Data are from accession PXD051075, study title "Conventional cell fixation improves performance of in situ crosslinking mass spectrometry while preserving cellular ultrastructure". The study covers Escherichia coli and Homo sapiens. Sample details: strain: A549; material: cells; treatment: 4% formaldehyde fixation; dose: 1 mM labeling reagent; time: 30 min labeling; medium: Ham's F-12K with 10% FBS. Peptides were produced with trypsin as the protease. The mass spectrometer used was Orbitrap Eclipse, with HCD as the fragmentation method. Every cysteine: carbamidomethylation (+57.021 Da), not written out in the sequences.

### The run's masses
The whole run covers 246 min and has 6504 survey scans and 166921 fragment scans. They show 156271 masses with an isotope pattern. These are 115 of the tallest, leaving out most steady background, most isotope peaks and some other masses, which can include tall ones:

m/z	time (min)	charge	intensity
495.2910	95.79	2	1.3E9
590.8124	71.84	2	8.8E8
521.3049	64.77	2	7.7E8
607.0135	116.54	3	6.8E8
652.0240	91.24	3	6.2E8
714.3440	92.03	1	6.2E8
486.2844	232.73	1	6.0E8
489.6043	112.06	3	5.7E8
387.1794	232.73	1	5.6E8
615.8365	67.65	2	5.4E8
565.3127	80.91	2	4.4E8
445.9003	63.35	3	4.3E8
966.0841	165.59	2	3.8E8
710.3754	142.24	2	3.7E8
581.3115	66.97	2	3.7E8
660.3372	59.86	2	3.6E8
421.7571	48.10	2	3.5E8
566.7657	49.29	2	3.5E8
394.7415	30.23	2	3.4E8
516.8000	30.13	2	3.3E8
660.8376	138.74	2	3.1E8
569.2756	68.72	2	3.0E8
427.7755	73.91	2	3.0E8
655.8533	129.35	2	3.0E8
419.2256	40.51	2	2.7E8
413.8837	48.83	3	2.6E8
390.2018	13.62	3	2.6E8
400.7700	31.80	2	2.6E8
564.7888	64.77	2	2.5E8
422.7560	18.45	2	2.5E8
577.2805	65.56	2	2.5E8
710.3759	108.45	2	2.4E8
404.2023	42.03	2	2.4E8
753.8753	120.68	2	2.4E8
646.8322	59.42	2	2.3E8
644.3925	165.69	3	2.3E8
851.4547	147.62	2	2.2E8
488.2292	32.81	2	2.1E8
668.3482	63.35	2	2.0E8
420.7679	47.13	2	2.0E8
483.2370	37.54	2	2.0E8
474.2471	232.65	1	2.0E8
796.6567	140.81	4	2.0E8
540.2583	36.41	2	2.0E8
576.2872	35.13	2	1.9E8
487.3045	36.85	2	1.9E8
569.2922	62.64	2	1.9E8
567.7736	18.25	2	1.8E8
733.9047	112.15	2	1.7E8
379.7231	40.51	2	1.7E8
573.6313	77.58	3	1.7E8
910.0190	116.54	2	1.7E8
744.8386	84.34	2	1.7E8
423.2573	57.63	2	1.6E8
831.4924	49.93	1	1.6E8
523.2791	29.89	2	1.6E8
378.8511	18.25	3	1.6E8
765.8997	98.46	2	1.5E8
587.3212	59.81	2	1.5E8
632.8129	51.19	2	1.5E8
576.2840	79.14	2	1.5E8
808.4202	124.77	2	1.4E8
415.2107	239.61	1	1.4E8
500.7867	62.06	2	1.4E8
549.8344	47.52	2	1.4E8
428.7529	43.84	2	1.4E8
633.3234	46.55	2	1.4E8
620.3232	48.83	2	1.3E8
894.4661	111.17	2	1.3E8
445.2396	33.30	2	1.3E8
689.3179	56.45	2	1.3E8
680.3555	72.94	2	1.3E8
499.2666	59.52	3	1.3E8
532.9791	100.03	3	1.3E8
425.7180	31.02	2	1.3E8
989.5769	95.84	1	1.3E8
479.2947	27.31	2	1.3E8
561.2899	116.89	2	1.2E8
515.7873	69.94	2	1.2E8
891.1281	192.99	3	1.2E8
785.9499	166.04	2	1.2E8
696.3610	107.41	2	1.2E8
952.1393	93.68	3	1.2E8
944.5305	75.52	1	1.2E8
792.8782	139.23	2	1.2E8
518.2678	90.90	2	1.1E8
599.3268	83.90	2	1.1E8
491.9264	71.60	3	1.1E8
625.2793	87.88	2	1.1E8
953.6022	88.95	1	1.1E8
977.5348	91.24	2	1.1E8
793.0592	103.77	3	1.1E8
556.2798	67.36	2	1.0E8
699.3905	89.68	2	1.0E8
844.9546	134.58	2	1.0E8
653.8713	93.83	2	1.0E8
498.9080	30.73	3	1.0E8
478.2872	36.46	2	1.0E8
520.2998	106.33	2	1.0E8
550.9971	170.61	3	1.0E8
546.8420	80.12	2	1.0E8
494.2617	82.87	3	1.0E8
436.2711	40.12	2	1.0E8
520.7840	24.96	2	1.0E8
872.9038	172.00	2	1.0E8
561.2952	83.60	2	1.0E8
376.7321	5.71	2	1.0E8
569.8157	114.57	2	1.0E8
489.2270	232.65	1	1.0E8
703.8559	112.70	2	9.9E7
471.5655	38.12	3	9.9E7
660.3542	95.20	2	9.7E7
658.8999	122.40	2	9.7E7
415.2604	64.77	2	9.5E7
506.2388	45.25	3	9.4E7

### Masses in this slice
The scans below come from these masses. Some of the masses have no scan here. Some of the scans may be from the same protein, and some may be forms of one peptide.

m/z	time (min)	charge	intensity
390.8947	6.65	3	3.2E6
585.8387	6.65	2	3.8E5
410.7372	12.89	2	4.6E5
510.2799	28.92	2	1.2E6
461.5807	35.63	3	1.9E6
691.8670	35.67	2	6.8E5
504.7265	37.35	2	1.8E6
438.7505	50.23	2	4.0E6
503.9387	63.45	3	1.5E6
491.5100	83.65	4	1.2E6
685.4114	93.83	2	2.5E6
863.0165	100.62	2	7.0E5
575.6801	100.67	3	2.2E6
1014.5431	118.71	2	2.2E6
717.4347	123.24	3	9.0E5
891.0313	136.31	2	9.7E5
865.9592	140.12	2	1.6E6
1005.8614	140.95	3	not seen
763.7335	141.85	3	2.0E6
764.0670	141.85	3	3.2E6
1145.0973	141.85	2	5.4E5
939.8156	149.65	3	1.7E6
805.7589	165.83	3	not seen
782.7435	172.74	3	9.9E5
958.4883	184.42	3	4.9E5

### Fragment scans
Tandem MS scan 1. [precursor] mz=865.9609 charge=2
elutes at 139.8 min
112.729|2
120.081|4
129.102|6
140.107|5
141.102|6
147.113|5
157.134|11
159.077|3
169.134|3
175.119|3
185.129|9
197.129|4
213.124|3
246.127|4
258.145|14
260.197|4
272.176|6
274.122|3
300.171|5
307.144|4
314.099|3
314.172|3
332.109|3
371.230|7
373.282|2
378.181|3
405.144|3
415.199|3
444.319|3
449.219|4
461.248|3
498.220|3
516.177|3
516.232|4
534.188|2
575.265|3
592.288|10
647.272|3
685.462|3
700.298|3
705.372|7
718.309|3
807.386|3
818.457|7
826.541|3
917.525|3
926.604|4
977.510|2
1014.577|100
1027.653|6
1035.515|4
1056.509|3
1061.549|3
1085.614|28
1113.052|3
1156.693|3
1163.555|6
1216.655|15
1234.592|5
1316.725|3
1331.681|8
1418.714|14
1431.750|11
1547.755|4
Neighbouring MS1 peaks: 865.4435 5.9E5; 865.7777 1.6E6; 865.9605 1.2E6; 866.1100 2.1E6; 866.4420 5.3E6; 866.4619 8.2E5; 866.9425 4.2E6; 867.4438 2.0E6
Labelled peaks:
129.102  y1-H2O
147.113  y1
260.197  y2
272.176  a2
300.171  b2
373.282  y3
415.199  b3
444.319  y4
685.462  y6
926.604  y8
1027.653  y9
1156.693  y10
1316.725  y11
1431.750  y12
Best hit: LWDCETGK(+56.03)QLALLK
Certainty: 40%

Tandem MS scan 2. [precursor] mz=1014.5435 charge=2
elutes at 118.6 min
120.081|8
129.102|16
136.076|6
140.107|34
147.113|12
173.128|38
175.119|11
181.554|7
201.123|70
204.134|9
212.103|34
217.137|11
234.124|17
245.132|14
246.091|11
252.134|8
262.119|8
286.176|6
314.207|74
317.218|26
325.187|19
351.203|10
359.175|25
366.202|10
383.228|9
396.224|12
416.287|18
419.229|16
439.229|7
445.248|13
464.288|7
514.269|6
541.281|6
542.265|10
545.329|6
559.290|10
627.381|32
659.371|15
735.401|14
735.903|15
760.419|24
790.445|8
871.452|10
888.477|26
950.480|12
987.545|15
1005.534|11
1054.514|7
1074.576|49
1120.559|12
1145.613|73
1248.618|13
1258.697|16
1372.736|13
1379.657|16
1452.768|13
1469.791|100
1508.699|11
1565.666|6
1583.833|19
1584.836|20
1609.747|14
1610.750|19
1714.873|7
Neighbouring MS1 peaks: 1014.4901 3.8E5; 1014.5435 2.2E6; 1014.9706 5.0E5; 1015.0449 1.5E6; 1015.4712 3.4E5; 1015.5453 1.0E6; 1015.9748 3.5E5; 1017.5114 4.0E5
Labelled peaks:
129.102  y1-H2O
147.113  y1
173.128  a2
201.123  b2
212.103  NP internal
217.137  LM-CO internal
245.132  LM internal
246.091  MN internal
314.207  b3
317.218  y3
325.187  PNI internal
359.175  LMN internal
396.224  PNIA internal
416.287  y4
439.229  NPNI internal
445.248  b4
541.281  b5-H2O
542.265  b5-NH3
545.329  y5
559.290  b5
659.371  y6
735.401  y14^2
735.903  y14^2 iso1
760.419  y7
871.452  y8-NH3
888.477  y8
987.545  y9
1005.534  p-H2O^2
1074.576  y10
1145.613  y11
1258.697  y12
1372.736  y13
1452.768  y14-NH3
1469.791  y14
1583.833  y15
1584.836  y15 iso1
1714.873  y16
Best hit: TVLMNPNIASVQTNEVGLK
Certainty: 99%

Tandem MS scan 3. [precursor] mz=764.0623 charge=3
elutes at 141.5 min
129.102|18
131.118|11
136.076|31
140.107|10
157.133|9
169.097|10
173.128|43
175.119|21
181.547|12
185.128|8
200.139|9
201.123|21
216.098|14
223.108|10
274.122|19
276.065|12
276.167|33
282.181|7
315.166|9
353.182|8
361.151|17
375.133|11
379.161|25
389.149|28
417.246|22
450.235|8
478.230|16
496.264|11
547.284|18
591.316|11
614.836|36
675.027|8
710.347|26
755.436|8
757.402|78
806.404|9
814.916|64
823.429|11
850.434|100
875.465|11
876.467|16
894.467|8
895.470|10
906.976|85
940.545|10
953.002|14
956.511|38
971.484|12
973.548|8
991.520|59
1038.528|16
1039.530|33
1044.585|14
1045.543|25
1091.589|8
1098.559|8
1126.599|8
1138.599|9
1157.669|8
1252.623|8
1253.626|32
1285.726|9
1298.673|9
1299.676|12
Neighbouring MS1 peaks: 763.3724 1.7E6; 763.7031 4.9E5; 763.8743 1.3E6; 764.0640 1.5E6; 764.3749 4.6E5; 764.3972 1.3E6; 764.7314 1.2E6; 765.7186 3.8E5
Labelled peaks:
136.076  immonium Y
173.128  a2
175.119  y1
201.123  b2
276.167  y2
282.181  PAI internal
496.264  y9^2
547.284  y5
710.347  y6
806.404  y7-NH3
823.429  y7
894.467  y8
991.520  y9
Best hit: SLGQWLQ(+0.98)EEKVPAIYGVDTR
Certainty: 70%
Not ruled out: SLGQ(+0.98)WLQEEKVPAIYGVDTR - 10%
The site of the modification is ambiguous.

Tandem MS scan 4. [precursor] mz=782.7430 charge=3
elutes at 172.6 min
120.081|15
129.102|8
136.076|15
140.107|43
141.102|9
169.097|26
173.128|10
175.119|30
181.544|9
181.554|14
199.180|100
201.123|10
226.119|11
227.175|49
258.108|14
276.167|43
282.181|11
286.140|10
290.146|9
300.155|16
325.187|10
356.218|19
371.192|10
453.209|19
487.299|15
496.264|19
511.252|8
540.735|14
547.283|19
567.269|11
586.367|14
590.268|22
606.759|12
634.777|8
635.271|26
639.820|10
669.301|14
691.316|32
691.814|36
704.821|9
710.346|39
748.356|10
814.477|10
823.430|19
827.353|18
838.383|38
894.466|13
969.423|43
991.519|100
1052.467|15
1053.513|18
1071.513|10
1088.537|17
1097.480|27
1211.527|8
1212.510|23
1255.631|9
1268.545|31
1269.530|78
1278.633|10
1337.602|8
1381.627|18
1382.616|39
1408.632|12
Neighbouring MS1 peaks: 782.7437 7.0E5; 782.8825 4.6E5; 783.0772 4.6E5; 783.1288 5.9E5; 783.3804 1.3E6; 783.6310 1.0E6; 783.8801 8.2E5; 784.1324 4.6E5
Labelled peaks:
136.076  immonium Y
173.128  a2
175.119  y1
201.123  b2
276.167  y2
282.181  PAI internal
371.192  LQE internal
496.264  y9^2
547.283  y5
710.346  y6
823.430  y7
894.466  y8
991.519  y9
1071.513  b9
1255.631  b10
Best hit: SLGQWLQEEK(+56.03)VPAIYGVDTR at M+1
Certainty: 90%

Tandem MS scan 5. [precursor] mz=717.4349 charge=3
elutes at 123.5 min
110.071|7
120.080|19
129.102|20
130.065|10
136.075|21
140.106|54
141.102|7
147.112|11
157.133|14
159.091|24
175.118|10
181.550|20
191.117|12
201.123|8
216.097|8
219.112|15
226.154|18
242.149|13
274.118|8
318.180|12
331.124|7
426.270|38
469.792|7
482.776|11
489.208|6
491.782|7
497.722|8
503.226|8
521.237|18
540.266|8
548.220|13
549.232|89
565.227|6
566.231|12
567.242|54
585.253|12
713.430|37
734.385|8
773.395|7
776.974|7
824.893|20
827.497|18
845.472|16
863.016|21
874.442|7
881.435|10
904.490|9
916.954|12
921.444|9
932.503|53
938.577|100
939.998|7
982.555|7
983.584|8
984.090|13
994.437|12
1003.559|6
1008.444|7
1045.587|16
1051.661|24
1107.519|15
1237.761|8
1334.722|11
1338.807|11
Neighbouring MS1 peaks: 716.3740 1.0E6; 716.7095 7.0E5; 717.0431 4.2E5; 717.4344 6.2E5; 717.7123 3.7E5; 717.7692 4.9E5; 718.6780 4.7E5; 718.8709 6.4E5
Labelled peaks:
157.133  a1
175.118  y1
242.149  b2
426.270  b3
469.792  y9^2
491.782  b9-H2O^2
713.430  y7
776.974  y15^2
827.497  y16^2
863.016  y17^2
938.577  y9
982.555  b9-H2O
983.584  y19^2
984.090  y19^2 iso1
1051.661  y10
1237.761  y12
1338.807  y13
Best hit: K(+56.03)GK(+56.03)ATTITSVLPKPALVASR
Certainty: 90%

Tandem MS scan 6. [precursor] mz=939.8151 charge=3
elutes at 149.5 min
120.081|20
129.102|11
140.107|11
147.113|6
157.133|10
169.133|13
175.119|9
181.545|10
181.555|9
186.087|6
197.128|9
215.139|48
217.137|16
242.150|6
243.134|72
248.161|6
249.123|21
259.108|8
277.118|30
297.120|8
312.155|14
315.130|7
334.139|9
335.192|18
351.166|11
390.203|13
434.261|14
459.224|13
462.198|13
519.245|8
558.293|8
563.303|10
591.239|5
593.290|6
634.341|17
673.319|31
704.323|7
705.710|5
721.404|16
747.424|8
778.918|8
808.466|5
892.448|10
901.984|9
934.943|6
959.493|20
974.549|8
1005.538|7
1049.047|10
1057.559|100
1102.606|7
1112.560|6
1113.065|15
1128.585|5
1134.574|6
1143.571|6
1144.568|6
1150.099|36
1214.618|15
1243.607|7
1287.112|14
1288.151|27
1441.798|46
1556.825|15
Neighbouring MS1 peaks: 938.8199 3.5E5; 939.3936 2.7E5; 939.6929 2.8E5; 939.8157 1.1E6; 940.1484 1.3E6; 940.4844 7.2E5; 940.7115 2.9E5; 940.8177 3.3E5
Labelled peaks:
120.081  immonium F
129.102  y1-H2O
147.113  y1
169.133  PV-CO internal
186.087  GQ internal
197.128  PV internal
215.139  a2
243.134  b2
248.161  y2
249.123  EF-CO internal
259.108  EF-H2O internal
277.118  EF internal
297.120  EGQ-H2O internal
312.155  PVD internal
315.130  EGQ internal
334.139  FEG internal
335.192  y3
390.203  b3
434.261  y4
459.224  PVDF internal
462.198  FEGQ internal
519.245  b4
558.293  PVDFV internal
563.303  y5
634.341  y6
673.319  PVDFVD internal
704.323  b6
721.404  y13^2
747.424  y7
778.918  y14^2
901.984  y16^2
959.493  y17^2
974.549  y9
1049.047  y19-NH3^2
1057.559  y19^2
1102.606  y10
1113.065  y20-NH3^2
1150.099  y21^2
1214.618  y22^2
1243.607  b11-H2O
1288.151  y23^2
1441.798  y13
1556.825  y14
Best hit: IEFEGQPVDFVDPNKQNLIAEVSTK
Certainty: 99%

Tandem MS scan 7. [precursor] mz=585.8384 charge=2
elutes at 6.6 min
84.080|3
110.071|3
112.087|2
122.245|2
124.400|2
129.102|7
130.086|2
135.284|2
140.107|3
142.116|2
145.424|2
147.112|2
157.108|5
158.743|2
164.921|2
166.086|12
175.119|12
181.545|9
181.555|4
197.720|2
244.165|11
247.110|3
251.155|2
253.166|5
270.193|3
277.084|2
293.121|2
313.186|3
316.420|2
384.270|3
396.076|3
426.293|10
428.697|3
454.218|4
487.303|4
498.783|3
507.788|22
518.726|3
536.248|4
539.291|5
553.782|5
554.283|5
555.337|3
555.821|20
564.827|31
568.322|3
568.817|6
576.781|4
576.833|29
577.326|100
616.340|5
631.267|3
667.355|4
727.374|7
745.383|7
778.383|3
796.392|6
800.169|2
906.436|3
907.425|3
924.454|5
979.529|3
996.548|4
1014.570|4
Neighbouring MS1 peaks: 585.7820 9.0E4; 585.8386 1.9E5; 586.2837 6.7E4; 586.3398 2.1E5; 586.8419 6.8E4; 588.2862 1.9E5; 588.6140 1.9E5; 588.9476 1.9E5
Labelled peaks:
112.087  immonium R-NH3
157.108  y1-H2O
175.119  y1
253.166  b2-NH3
270.193  b2
426.293  b3
498.783  b9^2
507.788  y9^2
555.337  b4
576.833  p-H2O^2
577.326  p-NH3^2
616.340  y6
727.374  y7-H2O
745.383  y7
979.529  b9-NH3
1014.570  y9
Best hit: RLREAEGALR
Certainty: 95%
Likely interfering peptide: VM(+15.99)QEQGTHPK/2 at m/z 585.78, with y1 147.112, y2 244.165, b2 247.110, y5 539.291, y6 667.355, y7 796.392, y8 924.454

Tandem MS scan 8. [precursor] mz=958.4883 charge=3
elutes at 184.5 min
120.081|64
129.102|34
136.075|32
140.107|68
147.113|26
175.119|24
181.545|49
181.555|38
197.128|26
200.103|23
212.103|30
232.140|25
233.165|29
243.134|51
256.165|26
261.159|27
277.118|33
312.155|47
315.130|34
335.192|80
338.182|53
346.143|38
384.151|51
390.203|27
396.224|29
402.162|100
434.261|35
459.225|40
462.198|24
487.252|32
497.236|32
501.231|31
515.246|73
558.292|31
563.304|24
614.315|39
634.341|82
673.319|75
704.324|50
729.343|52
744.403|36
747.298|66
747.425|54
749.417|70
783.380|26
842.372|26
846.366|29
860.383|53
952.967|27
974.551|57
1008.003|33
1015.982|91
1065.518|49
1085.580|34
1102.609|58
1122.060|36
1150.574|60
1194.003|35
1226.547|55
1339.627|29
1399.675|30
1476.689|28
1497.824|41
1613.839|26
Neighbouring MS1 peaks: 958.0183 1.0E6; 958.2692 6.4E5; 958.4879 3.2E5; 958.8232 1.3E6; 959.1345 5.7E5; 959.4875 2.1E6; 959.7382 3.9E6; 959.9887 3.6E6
Relative to scan 6, the neutral mass is about 56.02 Da heavier. The peaks in common include that scan's y1, y3, y4, y5, y6, y7, y9 and y10. Moved by the same mass, divided by the ion's charge: scan 6's y13 to 1497.824, y13^2 to 749.417, y19^2 to 1085.580.
Labelled peaks:
120.081  immonium F
129.102  y1-H2O
147.113  y1
243.134  b2
312.155  PVD internal
315.130  EGQ internal
335.192  y3
390.203  b3
396.224  PNK(+56.03) internal
434.261  y4
459.225  PVDF internal
462.198  FEGQ internal
501.231  b4-H2O
558.292  PVDFV internal
563.304  y5
634.341  y6
673.319  PVDFVD internal
704.324  b6
747.425  y7
749.417  y13^2
974.551  y9
1085.580  y19^2
1102.609  y10
1497.824  y13
Best hit: IEFEGQPVDFVDPNK(+56.03)QNLIAEVSTK
Certainty: 90%

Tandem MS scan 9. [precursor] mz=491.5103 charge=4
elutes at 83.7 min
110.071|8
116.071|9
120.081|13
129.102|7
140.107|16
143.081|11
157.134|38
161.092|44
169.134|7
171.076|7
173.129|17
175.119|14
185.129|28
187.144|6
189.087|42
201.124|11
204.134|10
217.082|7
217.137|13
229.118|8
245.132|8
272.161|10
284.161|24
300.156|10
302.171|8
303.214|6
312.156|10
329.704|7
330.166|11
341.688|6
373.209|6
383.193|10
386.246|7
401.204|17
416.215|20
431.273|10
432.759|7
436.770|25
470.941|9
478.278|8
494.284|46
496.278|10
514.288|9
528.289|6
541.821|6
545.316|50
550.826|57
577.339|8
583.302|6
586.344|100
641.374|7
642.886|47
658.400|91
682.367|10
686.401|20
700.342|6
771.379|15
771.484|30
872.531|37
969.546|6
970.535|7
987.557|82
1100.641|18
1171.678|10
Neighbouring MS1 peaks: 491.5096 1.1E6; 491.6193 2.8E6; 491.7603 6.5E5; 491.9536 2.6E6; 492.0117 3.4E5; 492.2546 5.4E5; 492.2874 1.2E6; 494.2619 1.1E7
Labelled peaks:
110.071  immonium H
120.081  immonium F
129.102  y1-H2O
204.134  y2
341.688  b6^2
416.215  y4
478.278  b4
682.367  b6
700.342  y6
771.379  y7
Best hit: VK(+56.03)GHFGPINSVAFHPDGK
Certainty: 40%

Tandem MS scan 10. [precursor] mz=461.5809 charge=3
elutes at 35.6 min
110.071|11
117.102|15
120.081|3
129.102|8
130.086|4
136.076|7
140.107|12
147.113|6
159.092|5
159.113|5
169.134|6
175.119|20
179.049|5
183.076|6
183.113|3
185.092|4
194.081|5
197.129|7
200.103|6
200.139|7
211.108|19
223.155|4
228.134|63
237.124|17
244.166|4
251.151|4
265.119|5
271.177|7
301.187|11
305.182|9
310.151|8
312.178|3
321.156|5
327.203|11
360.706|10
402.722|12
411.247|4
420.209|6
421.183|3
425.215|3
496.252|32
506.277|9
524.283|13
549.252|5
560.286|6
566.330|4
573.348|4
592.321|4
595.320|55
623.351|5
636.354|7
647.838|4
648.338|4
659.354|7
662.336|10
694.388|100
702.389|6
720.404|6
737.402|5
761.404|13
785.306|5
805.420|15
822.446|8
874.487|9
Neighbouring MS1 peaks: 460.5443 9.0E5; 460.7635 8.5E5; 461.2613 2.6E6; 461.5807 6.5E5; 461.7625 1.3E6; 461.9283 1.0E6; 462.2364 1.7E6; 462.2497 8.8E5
Labelled peaks:
110.071  immonium H
129.102  y1-H2O
130.086  y1-NH3
147.113  y1
183.076  b2-NH3
200.103  b2
305.182  y3
420.209  y4
506.277  y9^2
549.252  y5
592.321  y11^2
647.838  y12-NH3^2
648.338  y12-NH3^2 iso1
662.336  y6
761.404  y7
874.487  y8
Best hit: AQTAHIVLEDGTK
Certainty: 90%
Likely interfering peptide: VQVVGTYR/2 at m/z 461.26, with y1 175.119, b2 228.134, b3 327.203, y4 496.252, y5 595.320, y6 694.388, y7 822.446

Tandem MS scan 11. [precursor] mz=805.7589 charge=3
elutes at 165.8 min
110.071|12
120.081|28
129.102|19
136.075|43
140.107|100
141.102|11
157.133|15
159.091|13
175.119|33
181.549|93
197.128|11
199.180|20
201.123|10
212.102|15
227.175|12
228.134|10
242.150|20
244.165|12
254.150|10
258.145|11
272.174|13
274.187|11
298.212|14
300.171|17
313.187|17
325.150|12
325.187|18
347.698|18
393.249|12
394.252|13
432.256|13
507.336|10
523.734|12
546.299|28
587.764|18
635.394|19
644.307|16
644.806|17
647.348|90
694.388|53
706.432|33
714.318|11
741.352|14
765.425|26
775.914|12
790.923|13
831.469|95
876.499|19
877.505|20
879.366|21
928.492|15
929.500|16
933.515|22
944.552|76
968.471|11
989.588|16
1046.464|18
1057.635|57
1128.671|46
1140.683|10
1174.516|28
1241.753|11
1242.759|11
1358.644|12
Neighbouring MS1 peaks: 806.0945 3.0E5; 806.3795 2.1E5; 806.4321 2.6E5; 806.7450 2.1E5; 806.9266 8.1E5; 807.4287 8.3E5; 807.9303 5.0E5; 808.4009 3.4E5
Labelled peaks:
159.091  immonium W
175.119  y1
258.145  SAV internal
272.174  a2
274.187  y2
298.212  LAL internal
300.171  b2
313.187  QLA internal
432.256  y4
523.734  b8^2
546.299  y5
587.764  b9^2
644.307  b10^2
644.806  b10^2 iso1
647.348  y6
831.469  y7
944.552  y8
1046.464  b8
1057.635  y9
1128.671  y10
1174.516  b9
1241.753  y11
1242.759  y11 iso1
1358.644  b11
Best hit: LWDCETGK(+56.03)QLALLK(+56.03)TNSAVR
Certainty: 90%

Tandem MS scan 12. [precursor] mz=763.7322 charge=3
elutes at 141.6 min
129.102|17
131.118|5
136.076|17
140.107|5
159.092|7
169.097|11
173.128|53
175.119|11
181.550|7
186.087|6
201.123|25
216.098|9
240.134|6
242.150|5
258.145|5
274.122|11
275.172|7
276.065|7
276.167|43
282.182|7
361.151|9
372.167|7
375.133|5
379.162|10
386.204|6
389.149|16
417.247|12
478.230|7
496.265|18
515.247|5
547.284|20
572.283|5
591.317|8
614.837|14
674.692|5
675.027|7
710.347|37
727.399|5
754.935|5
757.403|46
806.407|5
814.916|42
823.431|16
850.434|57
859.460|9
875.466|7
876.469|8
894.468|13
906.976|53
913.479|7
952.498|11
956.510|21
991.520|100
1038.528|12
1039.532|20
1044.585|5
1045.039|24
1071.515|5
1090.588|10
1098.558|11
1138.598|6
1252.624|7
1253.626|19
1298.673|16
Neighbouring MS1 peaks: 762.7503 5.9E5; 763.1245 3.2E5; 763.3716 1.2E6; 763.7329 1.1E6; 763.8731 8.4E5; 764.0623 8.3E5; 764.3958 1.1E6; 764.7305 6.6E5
Labelled peaks:
136.076  immonium Y
159.092  immonium W
169.097  PA internal
173.128  a2
175.119  y1
186.087  GQ internal
201.123  b2
240.134  b3-H2O
242.150  LQ internal
258.145  b3
276.167  y2
282.182  PAI internal
372.167  GQW internal
386.204  b4
496.265  y9^2
515.247  QEEK internal
547.284  y5
572.283  b5
710.347  y6
806.407  y7-NH3
823.431  y7
859.460  y15^2
894.468  y8
952.498  y16^2
991.520  y9
1045.039  y18^2
1071.515  b9
1090.588  y10
1298.673  b11
Best hit: SLGQWLQEEKVPAIYGVDTR
Certainty: 99%

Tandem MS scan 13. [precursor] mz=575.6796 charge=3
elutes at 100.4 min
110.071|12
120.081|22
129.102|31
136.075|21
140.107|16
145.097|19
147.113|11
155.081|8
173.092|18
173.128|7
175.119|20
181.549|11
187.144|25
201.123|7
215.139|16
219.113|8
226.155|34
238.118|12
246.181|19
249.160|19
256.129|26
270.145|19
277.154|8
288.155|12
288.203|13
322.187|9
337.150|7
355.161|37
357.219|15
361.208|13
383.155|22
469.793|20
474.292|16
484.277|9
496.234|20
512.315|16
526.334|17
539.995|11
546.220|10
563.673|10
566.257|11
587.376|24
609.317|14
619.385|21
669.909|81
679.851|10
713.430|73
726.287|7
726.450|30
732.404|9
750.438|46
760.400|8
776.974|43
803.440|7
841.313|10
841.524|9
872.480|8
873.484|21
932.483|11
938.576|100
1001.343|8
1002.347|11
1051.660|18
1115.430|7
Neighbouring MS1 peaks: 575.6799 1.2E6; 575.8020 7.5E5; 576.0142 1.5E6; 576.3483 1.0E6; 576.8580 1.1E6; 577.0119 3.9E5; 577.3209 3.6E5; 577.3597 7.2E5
Relative to scan 5, the neutral mass is about 425.27 Da lighter. Recurring here: that scan's y1, y7, y9, y9^2, y10 and y15^2.
Labelled peaks:
145.097  a2
155.081  b2-H2O
173.092  b2
175.119  y1
187.144  TI-CO internal
215.139  TI internal
226.155  PK internal
256.129  b3-H2O
270.145  TSV-H2O internal
288.155  TSV internal
357.219  y7^2
469.793  y9^2
526.334  y10^2
619.385  y12^2
669.909  y13^2
713.430  y7
726.450  y14^2
776.974  y15^2
841.524  y8
938.576  y9
1051.660  y10
Best hit: ATTITSVLPKPALVASR
Certainty: 99%

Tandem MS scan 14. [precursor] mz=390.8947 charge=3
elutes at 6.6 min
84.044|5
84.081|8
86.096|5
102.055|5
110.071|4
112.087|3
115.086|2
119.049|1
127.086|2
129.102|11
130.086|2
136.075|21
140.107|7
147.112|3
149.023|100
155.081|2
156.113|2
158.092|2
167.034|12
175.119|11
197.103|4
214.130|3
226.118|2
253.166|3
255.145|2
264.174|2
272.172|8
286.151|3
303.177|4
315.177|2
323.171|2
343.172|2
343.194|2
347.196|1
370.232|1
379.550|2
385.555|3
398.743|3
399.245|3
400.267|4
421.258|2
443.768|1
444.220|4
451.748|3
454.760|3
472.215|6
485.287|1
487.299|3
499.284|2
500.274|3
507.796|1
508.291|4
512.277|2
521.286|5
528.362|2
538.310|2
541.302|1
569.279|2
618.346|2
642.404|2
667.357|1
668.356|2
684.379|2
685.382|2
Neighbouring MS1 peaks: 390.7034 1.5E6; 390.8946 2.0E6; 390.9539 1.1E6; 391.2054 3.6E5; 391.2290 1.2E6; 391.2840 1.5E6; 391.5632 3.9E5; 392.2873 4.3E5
Labelled peaks:
84.044  immonium E-H2O
86.096  immonium L/I
102.055  immonium E
112.087  immonium R-NH3
127.086  b2-NH3^2
158.092  y1-NH3
175.119  y1
253.166  b2-NH3
499.284  y9-NH3^2
507.796  y9^2
538.310  b4-NH3
Best hit: RLREAEGALR
Certainty: 55%
Likely interfering peptide: GREEYEGPNKKPR/4 at m/z 390.70, with b2 214.130, y2 272.172, b3 343.172, y3 400.267, b4 472.215, y4 528.362, y5 642.404

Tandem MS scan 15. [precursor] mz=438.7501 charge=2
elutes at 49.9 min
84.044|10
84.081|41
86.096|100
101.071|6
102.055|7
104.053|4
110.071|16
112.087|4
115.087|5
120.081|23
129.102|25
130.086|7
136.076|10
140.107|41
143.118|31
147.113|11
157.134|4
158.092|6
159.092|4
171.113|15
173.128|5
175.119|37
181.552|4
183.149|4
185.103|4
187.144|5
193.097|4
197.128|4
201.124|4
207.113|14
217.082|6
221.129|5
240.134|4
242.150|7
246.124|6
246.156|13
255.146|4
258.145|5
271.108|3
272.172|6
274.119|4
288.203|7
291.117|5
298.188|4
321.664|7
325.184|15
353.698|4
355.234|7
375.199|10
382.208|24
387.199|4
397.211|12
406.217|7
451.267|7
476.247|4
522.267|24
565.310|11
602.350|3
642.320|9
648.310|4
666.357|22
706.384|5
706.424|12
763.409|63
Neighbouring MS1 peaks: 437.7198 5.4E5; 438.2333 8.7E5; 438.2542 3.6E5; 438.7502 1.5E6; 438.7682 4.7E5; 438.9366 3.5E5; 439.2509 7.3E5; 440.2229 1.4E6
Labelled peaks:
84.044  immonium E-H2O
86.096  immonium L/I
102.055  immonium E
112.087  immonium R-NH3
120.081  immonium F
143.118  a2
158.092  y1-NH3
171.113  b2
175.119  y1
242.150  GK(+56.03) internal
246.156  y2
353.698  y5^2
355.234  b3
375.199  y3
382.208  y6^2
522.267  y4
706.384  y5
763.409  y6
Best hit: IGK(+56.03)FEAR
Certainty: 90%

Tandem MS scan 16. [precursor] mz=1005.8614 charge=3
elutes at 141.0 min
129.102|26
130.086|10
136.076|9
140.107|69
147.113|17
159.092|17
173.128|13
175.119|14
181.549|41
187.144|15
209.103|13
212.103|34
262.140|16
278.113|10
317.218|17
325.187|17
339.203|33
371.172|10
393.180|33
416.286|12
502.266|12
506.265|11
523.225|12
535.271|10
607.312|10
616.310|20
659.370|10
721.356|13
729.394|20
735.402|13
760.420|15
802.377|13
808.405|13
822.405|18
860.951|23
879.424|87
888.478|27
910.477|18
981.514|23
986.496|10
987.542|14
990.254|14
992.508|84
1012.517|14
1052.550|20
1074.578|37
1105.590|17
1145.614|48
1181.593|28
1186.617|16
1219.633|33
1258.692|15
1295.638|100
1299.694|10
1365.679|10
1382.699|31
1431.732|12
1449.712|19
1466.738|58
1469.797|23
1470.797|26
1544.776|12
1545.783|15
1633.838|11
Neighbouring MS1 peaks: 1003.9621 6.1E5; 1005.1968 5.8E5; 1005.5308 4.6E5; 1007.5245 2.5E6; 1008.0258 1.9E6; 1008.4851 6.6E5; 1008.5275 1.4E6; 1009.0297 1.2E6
Labelled peaks:
129.102  y1-H2O
130.086  y1-NH3
147.113  y1
317.218  y3
325.187  PNI internal
393.180  b7-NH3^2
416.286  y4
535.271  b9-H2O^2
659.370  y6
735.402  y14^2
760.420  y7
802.377  b7
888.478  y8
981.514  y26^3
986.496  b8
987.542  y9
1074.578  y10
1145.614  y11
1186.617  b10
1258.692  y12
1299.694  b11
1469.797  y14
1470.797  y14 iso1
1544.776  b13
1545.783  b13 iso1
Best hit: AMKEENVK(+56.03)TVLMNPNIASVQTNEVGLK at M+2
Certainty: 85%

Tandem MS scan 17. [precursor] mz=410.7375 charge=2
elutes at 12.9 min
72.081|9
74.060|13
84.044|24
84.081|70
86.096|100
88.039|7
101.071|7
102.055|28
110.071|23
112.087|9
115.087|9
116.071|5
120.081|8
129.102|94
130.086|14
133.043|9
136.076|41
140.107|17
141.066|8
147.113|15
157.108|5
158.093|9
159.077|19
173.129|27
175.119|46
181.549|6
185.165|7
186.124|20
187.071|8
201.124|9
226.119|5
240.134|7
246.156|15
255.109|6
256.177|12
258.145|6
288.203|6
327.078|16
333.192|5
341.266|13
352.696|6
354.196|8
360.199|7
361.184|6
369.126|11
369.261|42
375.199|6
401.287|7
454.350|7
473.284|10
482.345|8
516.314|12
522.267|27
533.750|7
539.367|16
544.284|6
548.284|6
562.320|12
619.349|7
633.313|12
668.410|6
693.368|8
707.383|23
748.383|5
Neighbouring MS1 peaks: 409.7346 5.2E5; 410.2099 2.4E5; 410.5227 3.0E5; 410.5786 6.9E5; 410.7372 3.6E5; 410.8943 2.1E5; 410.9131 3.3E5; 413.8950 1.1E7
Against scan 15, the neutral mass is about 56.03 Da lighter. The peaks in common include that scan's y1, y2, y3 and y4. Shifted by that mass, divided by the ion's charge: that scan's y6 to 707.383, y6^2 to 354.196.
Labelled peaks:
84.044  immonium E-H2O
84.081  immonium K-NH3
86.096  immonium L/I
102.055  immonium E
112.087  immonium R-NH3
120.081  immonium F
157.108  y1-H2O
158.093  y1-NH3
175.119  y1
246.156  y2
333.192  GKF internal
354.196  y6^2
375.199  y3
522.267  y4
707.383  y6
Best hit: IGKFEAR
Certainty: 95%
Likely interfering peptide: RVLLGETGKEK/3 at m/z 410.58, with y1 147.113, b2 256.177, b3 369.261, b4 482.345, b5 539.367, y5 562.320, b6 668.410, y7 748.383

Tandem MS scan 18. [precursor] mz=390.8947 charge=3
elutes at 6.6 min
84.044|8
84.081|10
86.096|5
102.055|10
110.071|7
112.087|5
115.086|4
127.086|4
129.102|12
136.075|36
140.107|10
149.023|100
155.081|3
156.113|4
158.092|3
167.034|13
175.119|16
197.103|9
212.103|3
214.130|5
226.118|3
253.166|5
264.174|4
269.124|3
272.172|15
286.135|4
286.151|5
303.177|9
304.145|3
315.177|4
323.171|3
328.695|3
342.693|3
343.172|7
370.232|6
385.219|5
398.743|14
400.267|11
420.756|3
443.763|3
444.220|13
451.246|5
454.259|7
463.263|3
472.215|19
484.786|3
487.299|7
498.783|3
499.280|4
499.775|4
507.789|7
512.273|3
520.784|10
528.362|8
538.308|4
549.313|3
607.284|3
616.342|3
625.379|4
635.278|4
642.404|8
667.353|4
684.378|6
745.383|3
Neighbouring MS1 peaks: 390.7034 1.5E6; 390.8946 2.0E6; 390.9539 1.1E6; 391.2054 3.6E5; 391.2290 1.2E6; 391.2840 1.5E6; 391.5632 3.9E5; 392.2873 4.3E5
Labelled peaks:
84.044  immonium E-H2O
86.096  immonium L/I
102.055  immonium E
112.087  immonium R-NH3
127.086  b2-NH3^2
158.092  y1-NH3
175.119  y1
253.166  b2-NH3
342.693  b5^2
385.219  p-NH3^3
451.246  y8^2
487.299  y5
498.783  b9^2
507.789  y9^2
538.308  b4-NH3
616.342  y6
667.353  b5-NH3
684.378  b5
745.383  y7
Best hit: RLREEAGALR
Certainty: 55%
Not ruled out: RLREAEGALR - 15%
Two adjacent residues could be the other way round.
Likely interfering peptide: GREEYEGPNKKPR/4 at m/z 390.70, with b2 214.130, y2 272.172, b3 343.172, y3 400.267, b4 472.215, y4 528.362, b5 635.278, y5 642.404

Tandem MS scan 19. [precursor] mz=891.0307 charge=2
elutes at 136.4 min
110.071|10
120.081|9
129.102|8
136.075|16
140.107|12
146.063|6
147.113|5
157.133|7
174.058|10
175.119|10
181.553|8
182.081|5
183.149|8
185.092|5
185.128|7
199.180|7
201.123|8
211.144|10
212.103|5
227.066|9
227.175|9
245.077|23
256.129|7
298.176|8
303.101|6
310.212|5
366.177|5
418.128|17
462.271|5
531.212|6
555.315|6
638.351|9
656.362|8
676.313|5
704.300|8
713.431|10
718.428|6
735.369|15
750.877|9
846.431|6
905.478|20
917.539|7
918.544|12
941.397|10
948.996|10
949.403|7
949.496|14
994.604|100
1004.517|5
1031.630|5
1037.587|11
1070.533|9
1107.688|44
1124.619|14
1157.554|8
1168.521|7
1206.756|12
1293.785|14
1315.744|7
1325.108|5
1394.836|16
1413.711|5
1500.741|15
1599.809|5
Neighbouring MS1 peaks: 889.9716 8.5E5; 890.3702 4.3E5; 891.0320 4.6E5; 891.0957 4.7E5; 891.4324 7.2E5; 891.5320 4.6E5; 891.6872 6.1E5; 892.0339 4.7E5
Labelled peaks:
175.119  y1
256.129  b3-H2O
310.212  VLP internal
656.362  b7-H2O
713.431  y7
994.604  y9
1107.688  y10
1206.756  y11
1293.785  y12
1394.836  y13
Best hit: ATTITSVLPK(+56.03)PALVASR
Certainty: 40%

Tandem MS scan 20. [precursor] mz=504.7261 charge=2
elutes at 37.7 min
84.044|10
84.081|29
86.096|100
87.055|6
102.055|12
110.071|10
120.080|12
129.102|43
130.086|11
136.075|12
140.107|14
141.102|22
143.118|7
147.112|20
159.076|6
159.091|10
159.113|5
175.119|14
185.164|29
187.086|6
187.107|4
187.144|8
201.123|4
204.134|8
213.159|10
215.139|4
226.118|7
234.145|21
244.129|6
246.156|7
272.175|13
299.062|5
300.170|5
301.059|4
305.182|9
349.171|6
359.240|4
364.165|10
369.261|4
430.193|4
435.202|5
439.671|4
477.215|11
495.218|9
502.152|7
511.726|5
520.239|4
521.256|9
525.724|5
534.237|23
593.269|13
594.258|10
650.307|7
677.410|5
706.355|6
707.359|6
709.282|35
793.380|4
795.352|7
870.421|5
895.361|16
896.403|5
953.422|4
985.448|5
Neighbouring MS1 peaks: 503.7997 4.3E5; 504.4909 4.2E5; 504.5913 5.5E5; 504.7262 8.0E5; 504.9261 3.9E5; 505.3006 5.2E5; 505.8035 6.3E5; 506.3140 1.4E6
Labelled peaks:
84.044  immonium E-H2O
84.081  immonium K-NH3
86.096  immonium L/I
102.055  immonium E
129.102  y1-H2O
130.086  y1-NH3
147.112  y1
159.091  immonium W
187.107  y2-NH3
204.134  y2
272.175  a2
300.170  b2
305.182  y3
439.671  y7-NH3^2
594.258  y5
709.282  y6
895.361  y7
Best hit: LWDCETGK
Certainty: 99%
Likely interfering peptide: TGVHHYSGNNIELGTACGK/4 at m/z 504.49, with b2 159.076, y3 364.165, y4 435.202, y6 593.269, y7 706.355, b9 953.422

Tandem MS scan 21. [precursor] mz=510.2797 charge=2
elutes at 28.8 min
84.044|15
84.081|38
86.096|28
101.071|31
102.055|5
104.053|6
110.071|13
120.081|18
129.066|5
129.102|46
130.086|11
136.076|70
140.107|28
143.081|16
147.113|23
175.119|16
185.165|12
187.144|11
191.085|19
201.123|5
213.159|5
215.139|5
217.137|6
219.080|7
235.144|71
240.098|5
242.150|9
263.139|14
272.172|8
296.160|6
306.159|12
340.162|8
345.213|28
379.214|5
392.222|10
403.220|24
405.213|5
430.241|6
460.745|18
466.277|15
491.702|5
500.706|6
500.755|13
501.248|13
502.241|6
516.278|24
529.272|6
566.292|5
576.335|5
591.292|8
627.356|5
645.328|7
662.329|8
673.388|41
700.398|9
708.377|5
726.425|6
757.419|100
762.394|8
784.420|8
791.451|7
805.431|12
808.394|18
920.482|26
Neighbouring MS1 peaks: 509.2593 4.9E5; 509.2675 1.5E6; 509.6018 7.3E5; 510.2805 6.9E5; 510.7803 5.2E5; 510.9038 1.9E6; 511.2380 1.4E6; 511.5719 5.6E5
Labelled peaks:
84.081  immonium K-NH3
129.102  y1-H2O
130.086  y1-NH3
136.076  immonium Y
147.113  y1
235.144  a2
263.139  b2
345.213  y3
379.214  y7^2
405.213  YGK(+56.03) internal
460.745  y8^2
516.278  y5
700.398  y6
757.419  y7
920.482  y8
Best hit: VYGK(+56.03)GNPTK
Certainty: 90%

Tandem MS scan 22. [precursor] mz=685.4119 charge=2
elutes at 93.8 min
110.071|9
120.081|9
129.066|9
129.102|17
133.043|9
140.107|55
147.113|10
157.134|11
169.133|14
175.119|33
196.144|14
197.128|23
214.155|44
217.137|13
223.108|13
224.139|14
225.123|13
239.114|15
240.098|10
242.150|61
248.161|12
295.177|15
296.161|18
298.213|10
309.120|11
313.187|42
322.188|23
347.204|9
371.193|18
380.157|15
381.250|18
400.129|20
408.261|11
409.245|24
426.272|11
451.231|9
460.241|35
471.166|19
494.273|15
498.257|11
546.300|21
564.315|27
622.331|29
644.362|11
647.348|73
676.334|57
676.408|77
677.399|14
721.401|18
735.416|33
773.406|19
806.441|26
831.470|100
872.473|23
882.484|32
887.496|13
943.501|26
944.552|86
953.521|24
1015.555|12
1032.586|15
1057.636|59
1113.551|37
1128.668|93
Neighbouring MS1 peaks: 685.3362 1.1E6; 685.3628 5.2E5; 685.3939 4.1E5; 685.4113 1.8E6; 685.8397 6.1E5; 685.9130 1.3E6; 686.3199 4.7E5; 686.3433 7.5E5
Relative to scan 11, this peptide measures about 1045.45 Da lighter. Recurring here: scan 11's y1, y5, y6, y7, y8, y9 and y10.
Labelled peaks:
175.119  y1
214.155  a2
224.139  b2-H2O
225.123  b2-NH3
242.150  b2
295.177  b3-H2O
296.161  b3-NH3
298.213  LK(+56.03) internal
313.187  b3
408.261  b4-H2O
409.245  b4-NH3
426.272  b4
546.300  y5
647.348  y6
676.408  p-H2O^2
831.470  y7
944.552  y8
1057.636  y9
1128.668  y10
Best hit: QLALLK(+56.03)TNSAVR
Certainty: 90%

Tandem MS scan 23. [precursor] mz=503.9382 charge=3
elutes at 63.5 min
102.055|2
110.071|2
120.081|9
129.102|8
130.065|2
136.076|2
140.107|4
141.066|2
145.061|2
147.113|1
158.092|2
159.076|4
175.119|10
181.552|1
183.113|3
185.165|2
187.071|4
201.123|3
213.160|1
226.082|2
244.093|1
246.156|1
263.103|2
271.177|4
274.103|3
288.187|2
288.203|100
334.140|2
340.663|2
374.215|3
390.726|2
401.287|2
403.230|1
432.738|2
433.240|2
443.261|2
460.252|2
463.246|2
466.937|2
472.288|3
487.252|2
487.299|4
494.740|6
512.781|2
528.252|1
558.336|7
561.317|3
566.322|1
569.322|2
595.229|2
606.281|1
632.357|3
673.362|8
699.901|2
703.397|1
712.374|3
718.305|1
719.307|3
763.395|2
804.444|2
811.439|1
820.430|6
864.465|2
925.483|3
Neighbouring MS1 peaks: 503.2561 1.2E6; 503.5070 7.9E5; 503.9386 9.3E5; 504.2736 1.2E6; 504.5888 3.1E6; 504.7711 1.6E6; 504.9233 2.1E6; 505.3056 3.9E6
Labelled peaks:
102.055  immonium E
110.071  immonium H
145.061  b2
158.092  y1-NH3
175.119  y1
274.103  b3
463.246  y7^2
512.781  y8^2
528.252  y4
569.322  y9^2
712.374  y5
811.439  y6
925.483  y7
Best hit: SGEVLVNVK(+56.03)EHSR
Certainty: 40%

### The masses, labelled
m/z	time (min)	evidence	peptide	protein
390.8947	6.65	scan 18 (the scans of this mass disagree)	RLREEAGALR (uncertain)	-
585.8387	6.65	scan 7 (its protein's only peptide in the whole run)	RLREAEGALR	PLEKHD1 (rests on one peptide)
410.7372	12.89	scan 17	IGKFEAR	EIF3I
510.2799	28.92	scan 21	VYGK(+56.03)GNPTK	CPS1
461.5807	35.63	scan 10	AQTAHIVLEDGTK	CPS1
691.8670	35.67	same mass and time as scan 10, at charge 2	AQTAHIVLEDGTK	CPS1
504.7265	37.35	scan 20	LWDCETGK	EIF3I
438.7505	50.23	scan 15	IGK(+56.03)FEAR	EIF3I
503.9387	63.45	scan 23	SGEVLVNVK(+56.03)EHSR (only a guess)	EIF3I, if the peptide is right
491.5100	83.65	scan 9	VK(+56.03)GHFGPINSVAFHPDGK (only a guess)	EIF3I, if the peptide is right
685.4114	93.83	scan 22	QLALLK(+56.03)TNSAVR	EIF3I
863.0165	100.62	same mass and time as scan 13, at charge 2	ATTITSVLPKPALVASR	CPS1
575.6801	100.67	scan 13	ATTITSVLPKPALVASR	CPS1
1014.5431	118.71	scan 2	TVLMNPNIASVQTNEVGLK	CPS1
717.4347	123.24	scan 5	K(+56.03)GK(+56.03)ATTITSVLPKPALVASR	CPS1
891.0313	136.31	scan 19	ATTITSVLPK(+56.03)PALVASR (only a guess)	CPS1, if the peptide is right
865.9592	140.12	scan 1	LWDCETGK(+56.03)QLALLK (only a guess)	EIF3I, if the peptide is right
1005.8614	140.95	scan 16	AMKEENVK(+56.03)TVLMNPNIASVQTNEVGLK at M+2	CPS1
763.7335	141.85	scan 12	SLGQWLQEEKVPAIYGVDTR	CPS1
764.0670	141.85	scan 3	SLGQWLQ(+0.98)EEKVPAIYGVDTR (uncertain)	CPS1, if the peptide is right
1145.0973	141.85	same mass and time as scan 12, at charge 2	SLGQWLQEEKVPAIYGVDTR	CPS1
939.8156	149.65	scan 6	IEFEGQPVDFVDPNKQNLIAEVSTK	CPS1
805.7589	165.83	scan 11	LWDCETGK(+56.03)QLALLK(+56.03)TNSAVR	EIF3I
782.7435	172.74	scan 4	SLGQWLQEEK(+56.03)VPAIYGVDTR at M+1	CPS1
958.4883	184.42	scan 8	IEFEGQPVDFVDPNK(+56.03)QNLIAEVSTK	CPS1

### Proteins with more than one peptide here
- Scans 2, 4, 5, 6, 8, 10, 12, 13, 16 and 21: 8 peptides of Carbamoyl-phosphate synthase [ammonia], mitochondrial (CPS1, P31327). These scans cover residues 43-55, 148-167, 183-207, 211-219, 400-419 and 451-477 of its 1500 residues. Scans 3 and 19 may belong here too.
- Scans 11, 15, 17, 20 and 22: 4 peptides of Eukaryotic translation initiation factor 3 subunit I (EIF3I, Q13347). These scans cover residues 78-97 and 262-268 of its 325 residues. Scans 1, 9 and 23 may belong here too.